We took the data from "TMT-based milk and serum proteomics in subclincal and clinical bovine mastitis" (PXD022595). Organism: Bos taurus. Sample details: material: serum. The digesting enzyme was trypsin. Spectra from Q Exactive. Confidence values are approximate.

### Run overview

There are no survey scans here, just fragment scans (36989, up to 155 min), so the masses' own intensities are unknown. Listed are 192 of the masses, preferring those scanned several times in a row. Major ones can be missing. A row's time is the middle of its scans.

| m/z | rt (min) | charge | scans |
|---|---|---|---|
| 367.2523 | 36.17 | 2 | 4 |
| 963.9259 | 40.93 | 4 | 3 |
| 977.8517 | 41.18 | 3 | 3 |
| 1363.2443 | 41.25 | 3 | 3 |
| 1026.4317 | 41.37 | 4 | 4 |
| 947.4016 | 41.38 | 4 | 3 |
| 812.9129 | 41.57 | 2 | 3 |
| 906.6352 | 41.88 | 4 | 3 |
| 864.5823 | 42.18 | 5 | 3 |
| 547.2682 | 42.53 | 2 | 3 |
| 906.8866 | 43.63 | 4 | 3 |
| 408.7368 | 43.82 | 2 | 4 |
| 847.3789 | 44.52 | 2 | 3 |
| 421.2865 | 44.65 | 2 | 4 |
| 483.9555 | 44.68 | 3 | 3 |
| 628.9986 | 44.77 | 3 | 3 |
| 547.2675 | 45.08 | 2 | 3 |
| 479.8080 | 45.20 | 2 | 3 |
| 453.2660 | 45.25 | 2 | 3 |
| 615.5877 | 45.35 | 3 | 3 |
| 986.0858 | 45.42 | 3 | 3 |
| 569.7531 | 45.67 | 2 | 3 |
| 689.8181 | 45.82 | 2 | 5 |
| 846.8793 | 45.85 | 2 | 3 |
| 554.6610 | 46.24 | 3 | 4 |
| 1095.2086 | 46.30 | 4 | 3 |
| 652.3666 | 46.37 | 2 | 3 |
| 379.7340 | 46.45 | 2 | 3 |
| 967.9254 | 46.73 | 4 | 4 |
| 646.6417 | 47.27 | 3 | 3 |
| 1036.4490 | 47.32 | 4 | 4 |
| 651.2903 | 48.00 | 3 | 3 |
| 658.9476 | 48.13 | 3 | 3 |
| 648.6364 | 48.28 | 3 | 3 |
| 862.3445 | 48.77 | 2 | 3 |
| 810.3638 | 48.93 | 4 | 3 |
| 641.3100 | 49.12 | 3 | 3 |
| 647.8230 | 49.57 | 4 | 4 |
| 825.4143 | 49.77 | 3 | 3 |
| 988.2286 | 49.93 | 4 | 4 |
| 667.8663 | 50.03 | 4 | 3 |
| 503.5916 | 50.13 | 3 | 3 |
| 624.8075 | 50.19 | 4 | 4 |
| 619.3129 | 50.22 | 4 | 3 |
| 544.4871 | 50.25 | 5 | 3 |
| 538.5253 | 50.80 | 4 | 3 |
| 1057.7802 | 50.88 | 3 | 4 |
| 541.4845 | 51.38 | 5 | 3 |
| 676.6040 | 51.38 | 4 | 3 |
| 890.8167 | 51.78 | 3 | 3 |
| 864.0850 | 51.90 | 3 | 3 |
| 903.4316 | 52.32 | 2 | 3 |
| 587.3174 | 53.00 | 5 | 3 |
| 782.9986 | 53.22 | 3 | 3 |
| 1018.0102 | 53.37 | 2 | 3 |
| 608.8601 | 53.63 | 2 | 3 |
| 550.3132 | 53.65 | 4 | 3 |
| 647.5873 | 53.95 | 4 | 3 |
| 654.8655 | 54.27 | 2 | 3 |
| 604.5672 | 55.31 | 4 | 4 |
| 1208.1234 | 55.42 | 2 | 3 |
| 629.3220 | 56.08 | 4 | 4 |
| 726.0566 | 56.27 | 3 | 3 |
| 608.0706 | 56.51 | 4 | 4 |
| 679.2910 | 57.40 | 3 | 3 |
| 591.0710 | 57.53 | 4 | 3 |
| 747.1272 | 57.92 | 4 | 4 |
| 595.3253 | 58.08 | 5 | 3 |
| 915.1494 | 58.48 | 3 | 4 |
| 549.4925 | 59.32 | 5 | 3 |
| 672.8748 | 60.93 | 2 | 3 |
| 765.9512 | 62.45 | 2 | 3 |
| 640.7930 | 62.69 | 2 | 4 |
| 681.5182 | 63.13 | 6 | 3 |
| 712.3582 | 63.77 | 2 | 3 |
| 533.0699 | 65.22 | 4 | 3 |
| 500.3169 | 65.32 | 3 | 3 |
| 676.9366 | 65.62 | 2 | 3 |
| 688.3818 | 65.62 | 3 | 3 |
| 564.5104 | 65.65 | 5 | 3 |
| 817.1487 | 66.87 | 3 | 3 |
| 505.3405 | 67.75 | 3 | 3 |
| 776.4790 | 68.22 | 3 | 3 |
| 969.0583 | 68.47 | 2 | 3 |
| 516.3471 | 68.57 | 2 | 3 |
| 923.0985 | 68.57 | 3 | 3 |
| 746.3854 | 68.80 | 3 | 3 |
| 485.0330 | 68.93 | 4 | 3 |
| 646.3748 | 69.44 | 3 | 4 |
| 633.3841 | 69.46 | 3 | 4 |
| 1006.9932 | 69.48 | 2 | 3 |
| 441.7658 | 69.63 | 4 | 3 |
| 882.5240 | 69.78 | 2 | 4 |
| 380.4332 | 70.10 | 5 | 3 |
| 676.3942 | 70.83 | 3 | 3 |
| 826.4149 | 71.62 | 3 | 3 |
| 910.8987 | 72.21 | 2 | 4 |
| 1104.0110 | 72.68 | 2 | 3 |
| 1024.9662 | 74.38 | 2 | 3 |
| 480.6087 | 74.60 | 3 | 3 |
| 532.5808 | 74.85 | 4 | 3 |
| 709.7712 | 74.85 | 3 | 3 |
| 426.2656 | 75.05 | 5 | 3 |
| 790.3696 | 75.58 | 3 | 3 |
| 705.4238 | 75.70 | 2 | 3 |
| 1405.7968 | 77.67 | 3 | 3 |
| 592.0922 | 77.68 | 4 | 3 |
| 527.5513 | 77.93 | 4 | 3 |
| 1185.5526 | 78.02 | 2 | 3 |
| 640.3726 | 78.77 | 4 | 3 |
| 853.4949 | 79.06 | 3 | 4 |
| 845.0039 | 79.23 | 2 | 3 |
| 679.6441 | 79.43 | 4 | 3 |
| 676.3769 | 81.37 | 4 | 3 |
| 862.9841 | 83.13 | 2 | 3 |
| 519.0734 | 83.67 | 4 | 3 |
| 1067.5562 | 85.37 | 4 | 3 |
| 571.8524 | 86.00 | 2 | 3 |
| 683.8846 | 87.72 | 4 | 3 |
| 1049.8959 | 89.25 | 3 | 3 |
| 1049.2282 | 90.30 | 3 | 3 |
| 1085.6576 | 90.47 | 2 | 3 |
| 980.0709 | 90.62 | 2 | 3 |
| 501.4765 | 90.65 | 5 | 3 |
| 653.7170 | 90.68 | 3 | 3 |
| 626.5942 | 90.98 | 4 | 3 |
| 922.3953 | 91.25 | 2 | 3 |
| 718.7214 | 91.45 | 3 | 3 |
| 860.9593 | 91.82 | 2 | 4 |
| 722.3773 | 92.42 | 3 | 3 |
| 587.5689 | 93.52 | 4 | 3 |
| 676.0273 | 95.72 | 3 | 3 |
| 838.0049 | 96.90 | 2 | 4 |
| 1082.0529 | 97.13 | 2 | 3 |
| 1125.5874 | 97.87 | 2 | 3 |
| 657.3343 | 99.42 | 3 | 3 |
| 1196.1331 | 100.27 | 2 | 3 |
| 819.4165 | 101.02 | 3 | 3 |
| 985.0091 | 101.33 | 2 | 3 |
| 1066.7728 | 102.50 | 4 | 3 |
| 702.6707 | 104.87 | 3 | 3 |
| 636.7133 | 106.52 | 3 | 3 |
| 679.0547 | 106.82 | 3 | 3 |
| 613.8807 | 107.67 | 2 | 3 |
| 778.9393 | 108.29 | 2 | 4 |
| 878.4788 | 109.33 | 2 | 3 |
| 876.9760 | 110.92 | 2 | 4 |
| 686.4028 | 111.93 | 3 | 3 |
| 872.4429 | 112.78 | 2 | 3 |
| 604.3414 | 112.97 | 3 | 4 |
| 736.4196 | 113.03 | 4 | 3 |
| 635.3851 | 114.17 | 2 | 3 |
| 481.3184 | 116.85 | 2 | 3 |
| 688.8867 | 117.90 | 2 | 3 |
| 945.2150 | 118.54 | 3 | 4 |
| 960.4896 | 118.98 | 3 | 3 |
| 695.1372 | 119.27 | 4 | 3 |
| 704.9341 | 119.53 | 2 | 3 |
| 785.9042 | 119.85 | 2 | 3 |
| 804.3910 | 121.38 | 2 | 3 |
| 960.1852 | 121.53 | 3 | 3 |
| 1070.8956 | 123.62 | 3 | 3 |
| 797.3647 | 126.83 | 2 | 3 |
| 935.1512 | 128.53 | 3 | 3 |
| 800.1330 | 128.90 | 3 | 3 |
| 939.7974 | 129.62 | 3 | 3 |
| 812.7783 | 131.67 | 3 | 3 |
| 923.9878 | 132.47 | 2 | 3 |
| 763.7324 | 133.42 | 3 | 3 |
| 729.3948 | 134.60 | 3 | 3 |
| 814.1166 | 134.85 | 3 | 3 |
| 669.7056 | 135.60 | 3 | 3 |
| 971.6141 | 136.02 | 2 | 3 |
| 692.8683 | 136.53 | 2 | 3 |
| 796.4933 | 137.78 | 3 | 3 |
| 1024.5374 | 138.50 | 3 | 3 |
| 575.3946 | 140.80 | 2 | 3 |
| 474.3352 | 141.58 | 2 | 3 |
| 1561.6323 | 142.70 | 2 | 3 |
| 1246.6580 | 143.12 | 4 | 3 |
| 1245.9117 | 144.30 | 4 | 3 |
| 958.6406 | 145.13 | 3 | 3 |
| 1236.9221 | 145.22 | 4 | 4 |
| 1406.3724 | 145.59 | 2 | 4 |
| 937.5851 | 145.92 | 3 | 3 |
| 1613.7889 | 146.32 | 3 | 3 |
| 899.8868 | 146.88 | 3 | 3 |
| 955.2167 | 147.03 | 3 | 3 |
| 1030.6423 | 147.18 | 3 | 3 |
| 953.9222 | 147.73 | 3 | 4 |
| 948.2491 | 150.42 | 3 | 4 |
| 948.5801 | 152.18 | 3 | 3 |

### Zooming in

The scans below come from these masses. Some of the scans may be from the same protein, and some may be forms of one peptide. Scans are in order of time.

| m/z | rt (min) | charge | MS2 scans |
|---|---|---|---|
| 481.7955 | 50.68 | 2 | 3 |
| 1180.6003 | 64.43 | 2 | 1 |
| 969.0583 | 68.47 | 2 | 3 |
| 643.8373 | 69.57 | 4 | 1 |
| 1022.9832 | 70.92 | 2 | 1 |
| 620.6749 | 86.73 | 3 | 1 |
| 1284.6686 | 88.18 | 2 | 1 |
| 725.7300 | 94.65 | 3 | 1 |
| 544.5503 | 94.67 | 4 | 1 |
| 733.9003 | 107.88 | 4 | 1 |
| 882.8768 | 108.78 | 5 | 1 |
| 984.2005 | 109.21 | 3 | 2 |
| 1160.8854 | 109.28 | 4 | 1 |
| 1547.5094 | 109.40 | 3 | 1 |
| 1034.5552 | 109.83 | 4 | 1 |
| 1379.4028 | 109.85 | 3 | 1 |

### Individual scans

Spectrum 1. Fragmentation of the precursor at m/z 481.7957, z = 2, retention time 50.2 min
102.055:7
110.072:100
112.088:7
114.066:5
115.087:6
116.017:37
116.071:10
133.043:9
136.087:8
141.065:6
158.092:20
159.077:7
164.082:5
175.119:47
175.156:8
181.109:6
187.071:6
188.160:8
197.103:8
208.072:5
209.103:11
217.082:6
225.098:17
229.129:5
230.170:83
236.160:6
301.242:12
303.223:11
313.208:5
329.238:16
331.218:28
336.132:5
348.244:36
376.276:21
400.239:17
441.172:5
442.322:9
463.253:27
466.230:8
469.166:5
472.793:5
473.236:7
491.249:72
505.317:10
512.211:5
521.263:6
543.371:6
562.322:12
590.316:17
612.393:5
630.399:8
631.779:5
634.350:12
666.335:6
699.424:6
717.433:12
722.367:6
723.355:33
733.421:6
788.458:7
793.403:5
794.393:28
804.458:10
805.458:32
Putative peptide: [TMT6plex]-VLTSSAR
Confidence in the match: very strong, 99%
Protein: a variant or close relative of Albumin (ALB, P02769)
Labelled peaks: imm R-NH3 (112.088) | y1-NH3 (158.092) | y1 (175.119) | y2-NH3 (229.129) | cleaved tag (230.170) | a1 (301.242) | b1 (329.238) | b2 (442.322) | prec-H2O^2 (472.793) | y5 (521.263) | b3 (543.371) | b4-H2O (612.393) | b4 (630.399) | y6 (634.350) | b5-H2O (699.424) | b5 (717.433)

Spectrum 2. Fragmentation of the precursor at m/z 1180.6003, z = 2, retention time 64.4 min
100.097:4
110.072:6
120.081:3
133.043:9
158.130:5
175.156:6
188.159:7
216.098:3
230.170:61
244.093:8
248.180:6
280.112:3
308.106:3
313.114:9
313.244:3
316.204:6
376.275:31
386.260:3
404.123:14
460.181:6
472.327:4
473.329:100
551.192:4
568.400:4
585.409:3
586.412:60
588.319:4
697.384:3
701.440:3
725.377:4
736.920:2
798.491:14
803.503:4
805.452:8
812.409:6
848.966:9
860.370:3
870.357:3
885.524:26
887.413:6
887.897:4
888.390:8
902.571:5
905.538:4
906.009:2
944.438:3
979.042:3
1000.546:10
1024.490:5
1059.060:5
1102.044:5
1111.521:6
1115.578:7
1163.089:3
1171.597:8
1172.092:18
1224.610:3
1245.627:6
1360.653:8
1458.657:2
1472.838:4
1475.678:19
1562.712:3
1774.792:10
Putative peptide: NEC[Carbamidomethyl]FLSHK[TMT6plex]DDSPDLPK[TMT6plex]
Confidence in the match: very strong, 99%
Protein: Albumin (ALB, P02769)
Labelled peaks: imm H (110.072) | imm F (120.081) | imm C(cam) (133.043) | a2 (216.098) | cleaved tag (230.170) | b2 (244.093) | internal C[Carbamidomethyl]F-CO (280.112) | internal C[Carbamidomethyl]F (308.106) | y1 (376.275) | b3 (404.123) | y2 (473.329) | b4 (551.192) | y3-H2O (568.400) | y3 (586.412) | internal K[TMT6plex]DD (588.319) | internal SHK[TMT6plex]D (697.384) | y4 (701.440) | internal HK[TMT6plex]DD (725.377) | y9^2 (736.920) | y5 (798.491) | y10^2 (805.452) | y11^2 (848.966) | b7-H2O (870.357) | y6 (885.524) | b13^2 (887.897) | b14^2 (944.438) | y13^2 (979.042) | y7 (1000.546) | y14^2 (1059.060) | y8 (1115.578) | prec-H2O^2 (1171.597) | prec-NH3^2 (1172.092) | b8 (1245.627) | b9 (1360.653) | b10-NH3 (1458.657) | y9 (1472.838) | b10 (1475.678) | b11 (1562.712) | b13 (1774.792)

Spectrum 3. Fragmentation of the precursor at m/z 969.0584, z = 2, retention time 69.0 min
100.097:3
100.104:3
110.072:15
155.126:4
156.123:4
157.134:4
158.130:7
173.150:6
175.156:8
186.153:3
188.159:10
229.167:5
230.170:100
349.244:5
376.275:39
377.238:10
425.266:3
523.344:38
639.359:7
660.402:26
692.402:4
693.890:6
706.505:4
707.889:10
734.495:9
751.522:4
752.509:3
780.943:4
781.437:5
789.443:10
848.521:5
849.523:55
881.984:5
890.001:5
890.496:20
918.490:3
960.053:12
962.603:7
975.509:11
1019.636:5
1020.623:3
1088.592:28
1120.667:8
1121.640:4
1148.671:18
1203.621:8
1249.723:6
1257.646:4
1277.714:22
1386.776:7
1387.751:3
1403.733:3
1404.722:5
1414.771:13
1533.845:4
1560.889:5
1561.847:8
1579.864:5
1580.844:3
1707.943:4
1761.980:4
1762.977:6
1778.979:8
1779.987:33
Putative peptide: [TMT6plex]-FK[TMT6plex]DLGEEHFK[TMT6plex]
Confidence in the match: very strong, 99%
Protein: Albumin (ALB, P02769)
Labelled peaks: imm H (110.072) | cleaved tag (230.170) | a1 (349.244) | y1 (376.275) | b1 (377.238) | y2 (523.344) | b7^2 (639.359) | y3 (660.402) | a2 (706.505) | b8^2 (707.889) | b2 (734.495) | y9^2 (780.943) | y9^2+i (781.437) | y4 (789.443) | b3 (849.523) | y5 (918.490) | prec-H2O^2 (960.053) | b4 (962.603) | y6 (975.509) | b5 (1019.636) | y7 (1088.592) | b6 (1148.671) | y8 (1203.621) | a7 (1249.723) | b7 (1277.714) | a8 (1386.776) | b8 (1414.771) | a9 (1533.845) | y9 (1560.889) | b9 (1561.847)

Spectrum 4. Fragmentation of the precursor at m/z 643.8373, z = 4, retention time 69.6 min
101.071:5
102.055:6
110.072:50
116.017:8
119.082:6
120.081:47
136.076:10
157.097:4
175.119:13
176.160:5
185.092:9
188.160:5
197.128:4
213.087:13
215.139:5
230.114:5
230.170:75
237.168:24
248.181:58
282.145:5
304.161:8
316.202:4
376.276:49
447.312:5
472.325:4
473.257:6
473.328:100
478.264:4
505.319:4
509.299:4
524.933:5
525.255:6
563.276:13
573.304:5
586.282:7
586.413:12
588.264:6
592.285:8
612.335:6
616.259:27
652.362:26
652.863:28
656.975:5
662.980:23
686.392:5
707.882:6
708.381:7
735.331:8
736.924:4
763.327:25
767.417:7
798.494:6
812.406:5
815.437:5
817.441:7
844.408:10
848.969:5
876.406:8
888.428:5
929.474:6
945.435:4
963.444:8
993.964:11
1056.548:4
Against scan 2, the neutral mass is about 212.13 Da heavier. The peaks in common include that scan's y1, y2, y3, y5, y9^2 and y11^2. Shifted by that mass, divided by the ion's charge: that scan's b3 to 616.259, b4 to 763.327, b13^2 to 993.964.
Putative peptide: [TMT6plex]-N[Ammonia-loss]EC[Carbamidomethyl]FLSHK[TMT6plex]DDSPDLPK[TMT6plex]
Confidence in the match: moderate, 70%
Protein: Albumin (ALB, P02769), if the peptide is right
Labelled peaks: imm E (102.055) | imm H (110.072) | imm F (120.081) | internal SP-CO (157.097) | internal SP (185.092) | internal PD (213.087) | cleaved tag (230.170) | y2^2 (237.168) | y1 (376.276) | y2 (473.328) | b9^3 (524.933) | b10^3 (563.276) | y3 (586.413) | a3 (588.264) | b11^3 (592.285) | b3 (616.259) | b13^3 (662.980) | a4 (735.331) | y9^2 (736.924) | b4 (763.327) | y5 (798.494) | b10^2 (844.408) | y11^2 (848.969) | b5 (876.406) | b6-H2O (945.435) | b6 (963.444) | b13^2 (993.964)

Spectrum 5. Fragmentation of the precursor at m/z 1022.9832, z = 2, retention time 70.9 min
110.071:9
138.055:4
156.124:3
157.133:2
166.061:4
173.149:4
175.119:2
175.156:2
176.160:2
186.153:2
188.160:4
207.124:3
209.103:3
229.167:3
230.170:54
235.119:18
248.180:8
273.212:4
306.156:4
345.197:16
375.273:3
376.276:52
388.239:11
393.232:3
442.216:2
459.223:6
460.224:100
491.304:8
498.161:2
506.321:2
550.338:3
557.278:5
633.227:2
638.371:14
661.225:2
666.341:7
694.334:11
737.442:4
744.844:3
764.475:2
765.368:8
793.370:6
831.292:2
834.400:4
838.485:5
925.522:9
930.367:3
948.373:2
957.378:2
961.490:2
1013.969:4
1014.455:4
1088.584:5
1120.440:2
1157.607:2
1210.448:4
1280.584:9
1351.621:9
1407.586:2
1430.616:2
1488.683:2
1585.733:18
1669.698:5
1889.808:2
Putative peptide: [TMT6plex]-DDQ[Deamidated]HAC[Carbamidomethyl]YSTVFDK[TMT6plex]
Confidence in the match: strong, 95%
Protein: a variant or close relative of Albumin (ALB, P02769)
Labelled peaks: imm H (110.071) | internal HA (209.103) | cleaved tag (230.170) | b1 (345.197) | y1 (376.276) | b2-H2O (442.216) | b2 (460.224) | y2 (491.304) | y3 (638.371) | y4 (737.442) | y11^2 (793.370) | y5 (838.485) | y6 (925.522) | b6 (957.378) | prec-H2O^2 (1013.969) | y7 (1088.584) | b7 (1120.440) | b10 (1407.586) | y11 (1585.733) | b12 (1669.698)

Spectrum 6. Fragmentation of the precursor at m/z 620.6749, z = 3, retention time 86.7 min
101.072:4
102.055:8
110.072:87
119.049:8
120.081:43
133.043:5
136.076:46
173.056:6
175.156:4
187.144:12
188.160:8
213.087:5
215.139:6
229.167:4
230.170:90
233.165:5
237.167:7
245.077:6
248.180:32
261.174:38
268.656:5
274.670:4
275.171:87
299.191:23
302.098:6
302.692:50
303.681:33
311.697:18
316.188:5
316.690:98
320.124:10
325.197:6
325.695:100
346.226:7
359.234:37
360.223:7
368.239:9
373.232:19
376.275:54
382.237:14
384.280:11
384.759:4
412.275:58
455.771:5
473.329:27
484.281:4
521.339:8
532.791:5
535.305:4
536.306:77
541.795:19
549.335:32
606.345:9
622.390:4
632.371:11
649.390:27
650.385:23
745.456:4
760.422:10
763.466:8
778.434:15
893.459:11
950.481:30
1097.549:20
Putative peptide: [TMT6plex]-S[Dehydrated]LHTLFGDELC[Carbamidomethyl]K[TMT6plex]
Confidence in the match: strong, 90%
Protein: Albumin (ALB, P02769)
Labelled peaks: imm E (102.055) | imm H (110.072) | imm F (120.081) | imm C(cam) (133.043) | internal GD (173.056) | internal TL-CO (187.144) | internal TL (215.139) | cleaved tag (230.170) | internal DE (245.077) | y2^2 (268.656) | b3^2 (275.171) | b1 (299.191) | internal GDE (302.098) | b4-H2O^2 (316.690) | internal FGD (320.124) | y3^2 (325.197) | b4^2 (325.695) | b5-H2O^2 (373.232) | y1 (376.275) | b5^2 (382.237) | a2 (384.280) | b2 (412.275) | b6^2 (455.771) | b7^2 (484.281) | a3 (521.339) | b8-H2O^2 (532.791) | y2 (536.306) | b8^2 (541.795) | b3 (549.335) | a4 (622.390) | b4-H2O (632.371) | y3 (649.390) | b4 (650.385) | b5-H2O (745.456) | y4-H2O (760.422) | b5 (763.466) | y4 (778.434) | y5 (893.459) | y6 (950.481) | y7 (1097.549)

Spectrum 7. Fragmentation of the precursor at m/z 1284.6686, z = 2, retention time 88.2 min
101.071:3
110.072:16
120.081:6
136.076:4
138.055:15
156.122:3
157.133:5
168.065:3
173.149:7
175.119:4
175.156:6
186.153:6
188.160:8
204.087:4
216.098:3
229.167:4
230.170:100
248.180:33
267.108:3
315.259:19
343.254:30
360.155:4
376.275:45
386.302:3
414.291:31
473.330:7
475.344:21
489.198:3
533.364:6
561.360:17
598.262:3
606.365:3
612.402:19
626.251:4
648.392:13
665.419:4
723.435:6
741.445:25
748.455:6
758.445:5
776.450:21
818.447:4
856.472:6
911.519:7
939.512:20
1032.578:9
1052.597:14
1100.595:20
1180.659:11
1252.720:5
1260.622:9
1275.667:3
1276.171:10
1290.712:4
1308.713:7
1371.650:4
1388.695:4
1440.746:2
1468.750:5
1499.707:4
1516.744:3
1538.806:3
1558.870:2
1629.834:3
Putative peptide: [TMT6plex]-IAFSQYLQQC[Carbamidomethyl]PFDEHVK[TMT6plex]
Confidence in the match: very strong, 99%
Protein: Albumin (ALB, P02769)
Labelled peaks: imm Q (101.071) | imm H (110.072) | imm F (120.081) | imm Y (136.076) | internal SQ (216.098) | cleaved tag (230.170) | internal EH (267.108) | a1 (315.259) | b1 (343.254) | internal PFD (360.155) | y1 (376.275) | b2 (414.291) | y2 (475.344) | internal PFDE (489.198) | a3 (533.364) | b3 (561.360) | y3 (612.402) | b4 (648.392) | y4-H2O (723.435) | y4 (741.445) | a5 (748.455) | b5-H2O (758.445) | b5 (776.450) | y5 (856.472) | a6 (911.519) | b6 (939.512) | b7 (1052.597) | y7 (1100.595) | b8 (1180.659) | y8 (1260.622) | prec-H2O^2 (1275.667) | b9-H2O (1290.712) | b9 (1308.713) | y9-NH3 (1371.650) | a10 (1440.746) | b10 (1468.750) | y10-NH3 (1499.707) | y10 (1516.744) | y11 (1629.834)

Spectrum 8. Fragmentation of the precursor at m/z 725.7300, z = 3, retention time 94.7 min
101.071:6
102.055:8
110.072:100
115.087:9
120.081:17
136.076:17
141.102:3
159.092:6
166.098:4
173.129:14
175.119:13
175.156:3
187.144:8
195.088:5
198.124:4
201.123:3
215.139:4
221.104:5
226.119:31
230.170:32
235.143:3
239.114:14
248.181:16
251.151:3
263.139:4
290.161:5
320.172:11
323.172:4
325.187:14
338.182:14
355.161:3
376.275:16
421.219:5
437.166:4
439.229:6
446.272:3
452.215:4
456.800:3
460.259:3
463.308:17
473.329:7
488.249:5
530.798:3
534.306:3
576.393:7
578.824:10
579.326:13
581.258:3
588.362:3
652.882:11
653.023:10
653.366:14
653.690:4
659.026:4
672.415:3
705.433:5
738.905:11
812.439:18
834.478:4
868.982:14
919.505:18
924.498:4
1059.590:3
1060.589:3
Putative peptide: SLHTLFGDELC[Carbamidomethyl]K[TMT6plex]VASLR
Confidence in the match: very strong, 99%
Protein: Albumin (ALB, P02769)
Labelled peaks: imm E (102.055) | imm H (110.072) | imm F (120.081) | a2 (173.129) | y1 (175.119) | internal TL-CO (187.144) | b2 (201.123) | internal TL (215.139) | internal HT-H2O (221.104) | cleaved tag (230.170) | internal HT (239.114) | internal LH (251.151) | b3-H2O (320.172) | b3 (338.182) | b4-H2O (421.219) | b4 (439.229) | y4 (446.272) | b5-H2O (534.306) | y8^2 (588.362) | y9^2 (652.882) | y15^3 (659.026) | y11^2 (738.905) | y12^2 (812.439) | y13^2 (868.982) | y14^2 (919.505)

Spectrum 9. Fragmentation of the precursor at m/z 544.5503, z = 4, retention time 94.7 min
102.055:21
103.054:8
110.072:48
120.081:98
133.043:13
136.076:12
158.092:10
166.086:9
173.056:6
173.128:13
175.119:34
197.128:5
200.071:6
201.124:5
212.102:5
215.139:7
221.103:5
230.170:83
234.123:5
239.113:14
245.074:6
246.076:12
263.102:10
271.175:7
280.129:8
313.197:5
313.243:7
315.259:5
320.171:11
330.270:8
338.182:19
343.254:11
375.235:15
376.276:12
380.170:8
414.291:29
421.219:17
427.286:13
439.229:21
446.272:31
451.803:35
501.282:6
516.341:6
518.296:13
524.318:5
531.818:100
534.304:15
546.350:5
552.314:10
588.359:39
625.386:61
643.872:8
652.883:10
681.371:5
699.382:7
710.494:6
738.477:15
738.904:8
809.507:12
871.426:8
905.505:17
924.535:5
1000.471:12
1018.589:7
Same neutral mass as scan 8, in a different charge state and at about the same time. The peaks in common include scan 8's b2, b3, b4, y1, y4, y8^2, y9^2 and y11^2.
Putative peptide: SLHTLFGDELC[Carbamidomethyl]K[TMT6plex]VASLR
Confidence in the match: very strong, 99%
Protein: Albumin (ALB, P02769)
Labelled peaks: imm E (102.055) | imm H (110.072) | imm F (120.081) | imm C(cam) (133.043) | y1-NH3 (158.092) | internal GD (173.056) | a2 (173.128) | y1 (175.119) | internal TL-H2O (197.128) | b2 (201.124) | internal TL (215.139) | internal HT-H2O (221.103) | cleaved tag (230.170) | internal HT (239.113) | y2-NH3 (271.175) | b3-H2O (320.171) | b3 (338.182) | y3 (375.235) | b4-H2O (421.219) | b4 (439.229) | y4 (446.272) | y6^2 (451.803) | internal C[Carbamidomethyl]K[TMT6plex] (518.296) | a5 (524.318) | y7^2 (531.818) | b5-H2O (534.304) | b5 (552.314) | y8^2 (588.359) | y9-H2O^2 (643.872) | y9^2 (652.883) | b6-H2O (681.371) | b6 (699.382) | y11^2 (738.904) | b8 (871.426) | b9 (1000.471)

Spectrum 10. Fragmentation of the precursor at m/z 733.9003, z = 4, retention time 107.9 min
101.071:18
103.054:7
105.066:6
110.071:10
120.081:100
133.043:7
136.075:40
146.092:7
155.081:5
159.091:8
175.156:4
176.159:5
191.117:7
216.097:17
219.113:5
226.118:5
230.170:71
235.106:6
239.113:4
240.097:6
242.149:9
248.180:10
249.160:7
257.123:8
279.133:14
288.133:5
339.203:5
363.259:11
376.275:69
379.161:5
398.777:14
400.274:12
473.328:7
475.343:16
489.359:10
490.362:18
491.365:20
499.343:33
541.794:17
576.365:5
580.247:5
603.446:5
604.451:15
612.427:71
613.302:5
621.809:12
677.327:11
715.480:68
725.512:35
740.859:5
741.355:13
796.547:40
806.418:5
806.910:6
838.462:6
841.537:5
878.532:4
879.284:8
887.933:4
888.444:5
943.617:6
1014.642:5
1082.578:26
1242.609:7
Putative peptide: [TMT6plex]-GLVLIAFSQYLQQC[Carbamidomethyl]PFD[Dehydrated]EHVK[TMT6plex]
Confidence in the match: moderate, 70%
Competing matches: [TMT6plex]-GLVLIAFSQYLQQC[Carbamidomethyl]PFDE[Dehydrated]HVK[TMT6plex], very weak, 15%
Protein: Albumin (ALB, P02769)
Labelled peaks (top candidate): imm Q (101.071) | imm H (110.071) | imm F (120.081) | imm C(cam) (133.043) | imm Y (136.075) | internal AF-CO (191.117) | internal SQ (216.097) | internal AF (219.113) | cleaved tag (230.170) | internal FS (235.106) | internal LQ (242.149) | internal QQ (257.123) | y1 (376.275) | internal SQY (379.161) | b2 (400.274) | y2 (475.343) | b3 (499.343) | y7^2 (541.794) | b4 (612.427) | y8-NH3^2 (613.302) | y8^2 (621.809) | y9-NH3^2 (677.327) | b5 (725.512) | y10-H2O^2 (740.859) | y10-NH3^2 (741.355) | b6 (796.547) | y5 (838.462) | y12^2 (887.933) | b7 (943.617) | y7 (1082.578) | y8 (1242.609)

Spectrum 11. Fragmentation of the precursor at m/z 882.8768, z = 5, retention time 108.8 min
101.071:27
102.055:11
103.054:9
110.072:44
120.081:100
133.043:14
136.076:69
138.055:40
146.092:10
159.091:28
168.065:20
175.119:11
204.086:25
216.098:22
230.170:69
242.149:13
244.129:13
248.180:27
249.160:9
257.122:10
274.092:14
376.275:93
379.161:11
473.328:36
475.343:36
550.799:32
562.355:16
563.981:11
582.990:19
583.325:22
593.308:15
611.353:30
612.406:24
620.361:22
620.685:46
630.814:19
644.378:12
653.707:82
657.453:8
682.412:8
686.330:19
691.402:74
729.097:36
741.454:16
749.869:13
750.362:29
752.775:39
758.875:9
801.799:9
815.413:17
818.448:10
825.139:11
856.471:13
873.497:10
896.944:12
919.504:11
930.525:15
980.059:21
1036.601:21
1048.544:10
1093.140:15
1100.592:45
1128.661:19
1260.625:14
Relative to scan 7, this peptide measures about 1842.02 Da heavier. Shared peaks include scan 7's y1, y2, y3, y5, y7 and y8.
Putative peptide: FK[TMT6plex]DLGEEHFK[TMT6plex]GLVLIAFSQYLQQC[Carbamidomethyl]PFDEHVK[TMT6plex]
Confidence in the match: very strong, 99%
Protein: Albumin (ALB, P02769)
Labelled peaks: imm Q (101.071) | imm E (102.055) | imm H (110.072) | imm F (120.081) | imm C(cam) (133.043) | imm Y (136.076) | internal SQ (216.098) | cleaved tag (230.170) | internal LQ (242.149) | internal QQ (257.122) | y1 (376.275) | internal SQY (379.161) | y2 (475.343) | y7^2 (550.799) | internal FK[TMT6plex]G (562.355) | b10^3 (563.981) | b11^3 (582.990) | b11^3+i (583.325) | b8^2 (593.308) | y3 (612.406) | b3 (620.361) | b12^3 (620.685) | y8^2 (630.814) | b13^3 (653.707) | y9-NH3^2 (686.330) | b14^3 (691.402) | b15^3 (729.097) | y10-H2O^2 (749.869) | y10-NH3^2 (750.362) | b16^3 (752.775) | y10^2 (758.875) | b17^3 (801.799) | y11^2 (815.413) | y5 (856.471) | b19^3 (873.497) | y12^2 (896.944) | b6 (919.504) | b12^2 (930.525) | b13^2 (980.059) | b14^2 (1036.601) | b7 (1048.544) | b15^2 (1093.140) | y7 (1100.592) | b16^2 (1128.661) | y8 (1260.625)

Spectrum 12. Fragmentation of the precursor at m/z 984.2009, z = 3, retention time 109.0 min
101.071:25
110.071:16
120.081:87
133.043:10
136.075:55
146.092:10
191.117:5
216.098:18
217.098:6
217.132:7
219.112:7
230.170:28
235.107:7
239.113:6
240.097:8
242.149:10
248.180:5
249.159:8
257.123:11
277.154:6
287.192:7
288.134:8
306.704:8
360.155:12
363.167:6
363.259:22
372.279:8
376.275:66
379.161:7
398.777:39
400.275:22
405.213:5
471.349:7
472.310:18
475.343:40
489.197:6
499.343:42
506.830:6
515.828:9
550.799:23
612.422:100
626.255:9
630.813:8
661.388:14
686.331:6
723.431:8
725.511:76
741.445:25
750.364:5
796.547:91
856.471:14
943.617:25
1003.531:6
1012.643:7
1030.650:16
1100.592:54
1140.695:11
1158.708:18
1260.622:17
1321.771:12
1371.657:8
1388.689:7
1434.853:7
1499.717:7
Relative to scan 7, the neutral mass is about 382.26 Da heavier. The peaks in common include that scan's y1, y2, y4, y5, y7 and y8. Moved by the same mass: that scan's b1 to 725.511 (b5 here), b2 to 796.547 (b6 here), b3 to 943.617 (b7 here), b4 to 1030.650 (b8 here), b5 to 1158.708 (b9 here).
Putative peptide: [TMT6plex]-GLVLIAFSQYLQQC[Carbamidomethyl]PFDEHVK[TMT6plex]
Confidence in the match: very strong, 99%
Protein: Albumin (ALB, P02769)
Labelled peaks: imm Q (101.071) | imm H (110.071) | imm F (120.081) | imm C(cam) (133.043) | imm Y (136.075) | internal AF-CO (191.117) | internal SQ (216.098) | internal FS-H2O (217.098) | internal AF (219.112) | cleaved tag (230.170) | internal FS (235.107) | internal LQ (242.149) | internal YL-CO (249.159) | internal QQ (257.123) | internal YL (277.154) | b1 (287.192) | y3^2 (306.704) | internal PFD (360.155) | internal FSQ (363.167) | a2 (372.279) | y1 (376.275) | internal SQY (379.161) | b2 (400.275) | internal QYL (405.213) | a3 (471.349) | y2 (475.343) | internal PFDE (489.197) | b3 (499.343) | y7^2 (550.799) | b4 (612.422) | internal PFDEH (626.255) | y8^2 (630.813) | y9-NH3^2 (686.331) | y4-H2O (723.431) | b5 (725.511) | y4 (741.445) | y10-NH3^2 (750.364) | b6 (796.547) | y5 (856.471) | b7 (943.617) | y6 (1003.531) | b8-H2O (1012.643) | b8 (1030.650) | y7 (1100.592) | b9-H2O (1140.695) | b9 (1158.708) | y8 (1260.622) | b10 (1321.771) | y9-NH3 (1371.657) | y9 (1388.689) | b11 (1434.853) | y10-NH3 (1499.717)

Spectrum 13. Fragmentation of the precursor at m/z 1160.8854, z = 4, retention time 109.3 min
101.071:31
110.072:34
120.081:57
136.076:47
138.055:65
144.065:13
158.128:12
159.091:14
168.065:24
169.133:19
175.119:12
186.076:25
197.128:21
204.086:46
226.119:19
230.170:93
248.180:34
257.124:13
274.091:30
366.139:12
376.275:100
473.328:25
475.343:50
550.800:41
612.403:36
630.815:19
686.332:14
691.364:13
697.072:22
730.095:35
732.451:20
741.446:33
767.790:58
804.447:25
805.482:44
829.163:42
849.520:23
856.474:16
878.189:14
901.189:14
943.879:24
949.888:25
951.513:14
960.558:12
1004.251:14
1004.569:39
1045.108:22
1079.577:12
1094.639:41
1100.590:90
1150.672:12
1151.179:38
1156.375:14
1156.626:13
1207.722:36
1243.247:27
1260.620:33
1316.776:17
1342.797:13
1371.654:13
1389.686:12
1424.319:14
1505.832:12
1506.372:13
Putative peptide: [TMT6plex]-FK[TMT6plex]DLGEEHFK[TMT6plex]GLVLIAFSQYLQQC[Carbamidomethyl]PFDEHVK[TMT6plex] via the M+1 peak
Confidence in the match: strong, 90%
Protein: Albumin (ALB, P02769)
Labelled peaks: imm Q (101.071) | imm H (110.072) | imm F (120.081) | imm Y (136.076) | cleaved tag (230.170) | internal QQ (257.124) | y1 (376.275) | y2 (475.343) | y7^2 (550.800) | y3 (612.403) | y8^2 (630.815) | y9-NH3^2 (686.332) | b12^3 (697.072) | b13^3 (730.095) | y4 (741.446) | b14^3 (767.790) | b15^3 (805.482) | b16^3 (829.163) | b3 (849.520) | y5 (856.474) | b17^3 (878.189) | b19^3 (949.888) | b12^2 (1045.108) | b13^2 (1094.639) | y7 (1100.590) | b14^2 (1151.179) | prec-NH3^4 (1156.375) | prec-NH3^4+i (1156.626) | b15^2 (1207.722) | b16^2 (1243.247) | y8 (1260.620) | b17^2 (1316.776) | y9-NH3 (1371.654) | b19^2 (1424.319)

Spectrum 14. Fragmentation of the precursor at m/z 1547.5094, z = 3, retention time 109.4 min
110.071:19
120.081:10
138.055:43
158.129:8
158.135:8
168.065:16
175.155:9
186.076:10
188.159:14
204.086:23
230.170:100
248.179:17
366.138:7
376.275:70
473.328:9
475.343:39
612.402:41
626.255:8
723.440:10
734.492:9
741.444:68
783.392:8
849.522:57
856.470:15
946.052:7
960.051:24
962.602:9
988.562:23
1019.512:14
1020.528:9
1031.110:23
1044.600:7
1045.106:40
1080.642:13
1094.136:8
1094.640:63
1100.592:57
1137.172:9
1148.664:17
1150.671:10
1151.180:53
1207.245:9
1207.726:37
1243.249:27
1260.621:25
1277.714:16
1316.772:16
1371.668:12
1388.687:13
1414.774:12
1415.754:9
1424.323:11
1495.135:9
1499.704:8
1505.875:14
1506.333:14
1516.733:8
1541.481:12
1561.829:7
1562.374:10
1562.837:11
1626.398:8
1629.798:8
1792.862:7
Putative peptide: [TMT6plex]-FK[TMT6plex]DLGEEHFK[TMT6plex]GLVLIAFSQYLQQC[Carbamidomethyl]PFDEHVK[TMT6plex] via the M+1 peak
Confidence in the match: very strong, 98%
Protein: Albumin (ALB, P02769)
Labelled peaks: imm H (110.071) | imm F (120.081) | cleaved tag (230.170) | y1 (376.275) | y2 (475.343) | y3 (612.402) | internal PFDEH (626.255) | y4-H2O (723.440) | b2 (734.492) | y4 (741.444) | b3 (849.522) | y5 (856.470) | b10^2 (960.051) | b4 (962.602) | b11^2 (988.562) | b12^2 (1045.106) | b13^2 (1094.640) | y7 (1100.592) | b6 (1148.664) | b14^2 (1151.180) | b15^2 (1207.726) | b16^2 (1243.249) | y8 (1260.621) | b7 (1277.714) | b17^2 (1316.772) | y9-NH3 (1371.668) | y9 (1388.687) | b8 (1414.774) | b19^2 (1424.323) | y10-NH3 (1499.704) | b20^2 (1505.875) | y10 (1516.733) | prec-NH3^3 (1541.481) | b9 (1561.829) | b21^2 (1562.374) | b9+i (1562.837) | b22^2 (1626.398) | y11 (1629.798) | y12 (1792.862)

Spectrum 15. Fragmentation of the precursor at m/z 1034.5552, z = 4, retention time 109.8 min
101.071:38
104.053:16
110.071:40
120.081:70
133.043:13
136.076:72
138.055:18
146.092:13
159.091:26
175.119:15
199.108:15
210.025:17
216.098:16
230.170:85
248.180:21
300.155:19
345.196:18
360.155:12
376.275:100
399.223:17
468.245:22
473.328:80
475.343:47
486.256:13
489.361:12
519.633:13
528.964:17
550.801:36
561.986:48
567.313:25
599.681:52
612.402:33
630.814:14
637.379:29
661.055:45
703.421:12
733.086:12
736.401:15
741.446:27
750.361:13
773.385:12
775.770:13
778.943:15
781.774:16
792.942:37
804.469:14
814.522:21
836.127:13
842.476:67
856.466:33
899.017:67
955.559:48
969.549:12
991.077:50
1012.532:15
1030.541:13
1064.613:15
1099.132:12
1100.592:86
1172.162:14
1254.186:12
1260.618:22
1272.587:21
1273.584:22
Compared with scan 11, this peptide measures about 275.16 Da lighter. Shared peaks include that scan's y1, y2, y3, y5, y7, y7^2, y8 and y8^2. Moved by the same mass, divided by the ion's charge: scan 11's b3 to 345.196 (b1 here), b7 to 773.385 (b5 here), b12^2 to 792.942 (b10^2 here), b12^3 to 528.964 (b10^3 here), b13^2 to 842.476 (b11^2 here).
Putative peptide: [TMT6plex]-DLGEEHFK[TMT6plex]GLVLIAFSQYLQQC[Carbamidomethyl]PFDEHVK[TMT6plex]
Confidence in the match: very strong, 99%
Protein: Albumin (ALB, P02769)
Labelled peaks: imm Q (101.071) | imm H (110.071) | imm F (120.081) | imm C(cam) (133.043) | imm Y (136.076) | internal SQ (216.098) | cleaved tag (230.170) | internal LGE (300.155) | b1 (345.196) | internal PFD (360.155) | y1 (376.275) | y2 (475.343) | b10^3 (528.964) | y7^2 (550.801) | b11^3 (561.986) | b12^3 (599.681) | y3 (612.402) | y8^2 (630.814) | b13^3 (637.379) | b14^3 (661.055) | b9^2 (736.401) | y4 (741.446) | y10-NH3^2 (750.361) | b5 (773.385) | b17^3 (781.774) | b10^2 (792.942) | b18^3 (836.127) | b11^2 (842.476) | y5 (856.466) | b12^2 (899.017) | b13^2 (955.559) | b14^2 (991.077) | b22^3 (1012.532) | b15^2 (1064.613) | b16-H2O^2 (1099.132) | y7 (1100.592) | b17^2 (1172.162) | y8 (1260.618)

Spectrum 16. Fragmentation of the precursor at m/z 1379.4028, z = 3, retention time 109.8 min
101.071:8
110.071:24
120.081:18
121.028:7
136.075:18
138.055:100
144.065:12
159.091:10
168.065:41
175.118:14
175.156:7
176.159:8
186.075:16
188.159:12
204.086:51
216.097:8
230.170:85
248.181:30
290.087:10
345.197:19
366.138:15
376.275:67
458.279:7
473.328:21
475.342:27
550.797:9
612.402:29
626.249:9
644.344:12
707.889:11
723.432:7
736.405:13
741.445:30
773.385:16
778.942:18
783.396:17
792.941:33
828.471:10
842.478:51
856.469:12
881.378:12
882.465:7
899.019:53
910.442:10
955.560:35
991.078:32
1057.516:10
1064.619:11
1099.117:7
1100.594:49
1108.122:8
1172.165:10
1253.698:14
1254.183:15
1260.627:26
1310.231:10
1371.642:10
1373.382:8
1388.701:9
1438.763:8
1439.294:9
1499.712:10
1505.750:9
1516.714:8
Putative peptide: [TMT6plex]-DLGEEHFK[TMT6plex]GLVLIAFSQYLQQC[Carbamidomethyl]PFDEHVK[TMT6plex] via the M+1 peak
Confidence in the match: very strong, 98%
Protein: Albumin (ALB, P02769)
Labelled peaks: imm Q (101.071) | imm H (110.071) | imm F (120.081) | imm Y (136.075) | internal SQ (216.097) | cleaved tag (230.170) | b1 (345.197) | y1 (376.275) | b2 (458.279) | y2 (475.342) | y7^2 (550.797) | y3 (612.402) | b4 (644.344) | b8^2 (707.889) | y4-H2O (723.432) | b9^2 (736.405) | y4 (741.445) | b5 (773.385) | b10^2 (792.941) | b11^2 (842.478) | y5 (856.469) | b12^2 (899.019) | b6 (910.442) | b13^2 (955.560) | b14^2 (991.078) | b7 (1057.516) | b15^2 (1064.619) | b16-H2O^2 (1099.117) | y7 (1100.594) | b16^2 (1108.122) | b17^2 (1172.165) | b18^2 (1253.698) | y8 (1260.627) | b19^2 (1310.231) | y9-NH3 (1371.642) | prec-NH3^3 (1373.382) | y10-NH3 (1499.712)

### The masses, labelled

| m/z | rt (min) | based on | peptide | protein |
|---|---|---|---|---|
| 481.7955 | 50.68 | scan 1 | [TMT6plex]-VLTSSAR | a variant or close relative of ALB |
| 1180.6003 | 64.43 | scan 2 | NEC[Carbamidomethyl]FLSHK[TMT6plex]DDSPDLPK[TMT6plex] | ALB |
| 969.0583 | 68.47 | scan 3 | [TMT6plex]-FK[TMT6plex]DLGEEHFK[TMT6plex] | ALB |
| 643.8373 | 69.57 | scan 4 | [TMT6plex]-N[Ammonia-loss]EC[Carbamidomethyl]FLSHK[TMT6plex]DDSPDLPK[TMT6plex] (uncertain) | ALB, if the peptide is right |
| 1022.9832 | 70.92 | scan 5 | [TMT6plex]-DDQ[Deamidated]HAC[Carbamidomethyl]YSTVFDK[TMT6plex] | a variant or close relative of ALB |
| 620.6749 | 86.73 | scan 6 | [TMT6plex]-S[Dehydrated]LHTLFGDELC[Carbamidomethyl]K[TMT6plex] | ALB |
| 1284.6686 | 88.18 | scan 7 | [TMT6plex]-IAFSQYLQQC[Carbamidomethyl]PFDEHVK[TMT6plex] | ALB |
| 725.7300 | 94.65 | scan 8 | SLHTLFGDELC[Carbamidomethyl]K[TMT6plex]VASLR | ALB |
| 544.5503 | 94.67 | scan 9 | SLHTLFGDELC[Carbamidomethyl]K[TMT6plex]VASLR | ALB |
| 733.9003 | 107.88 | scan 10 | [TMT6plex]-GLVLIAFSQYLQQC[Carbamidomethyl]PFD[Dehydrated]EHVK[TMT6plex] (site uncertain) | ALB |
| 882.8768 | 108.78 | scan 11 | FK[TMT6plex]DLGEEHFK[TMT6plex]GLVLIAFSQYLQQC[Carbamidomethyl]PFDEHVK[TMT6plex] | ALB |
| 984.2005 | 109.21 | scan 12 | [TMT6plex]-GLVLIAFSQYLQQC[Carbamidomethyl]PFDEHVK[TMT6plex] | ALB |
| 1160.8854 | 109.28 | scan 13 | [TMT6plex]-FK[TMT6plex]DLGEEHFK[TMT6plex]GLVLIAFSQYLQQC[Carbamidomethyl]PFDEHVK[TMT6plex] via the M+1 peak | ALB |
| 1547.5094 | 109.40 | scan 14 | [TMT6plex]-FK[TMT6plex]DLGEEHFK[TMT6plex]GLVLIAFSQYLQQC[Carbamidomethyl]PFDEHVK[TMT6plex] via the M+1 peak | ALB |
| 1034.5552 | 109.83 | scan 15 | [TMT6plex]-DLGEEHFK[TMT6plex]GLVLIAFSQYLQQC[Carbamidomethyl]PFDEHVK[TMT6plex] | ALB |
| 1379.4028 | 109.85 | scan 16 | [TMT6plex]-DLGEEHFK[TMT6plex]GLVLIAFSQYLQQC[Carbamidomethyl]PFDEHVK[TMT6plex] via the M+1 peak | ALB |

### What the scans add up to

- Scans 1, 2, 3, 5, 6, 7, 8, 9, 10, 11, 12, 13, 14, 15 and 16: 10 peptides of Albumin (ALB, P02769) or of its close relatives. Scan 4 may belong here too.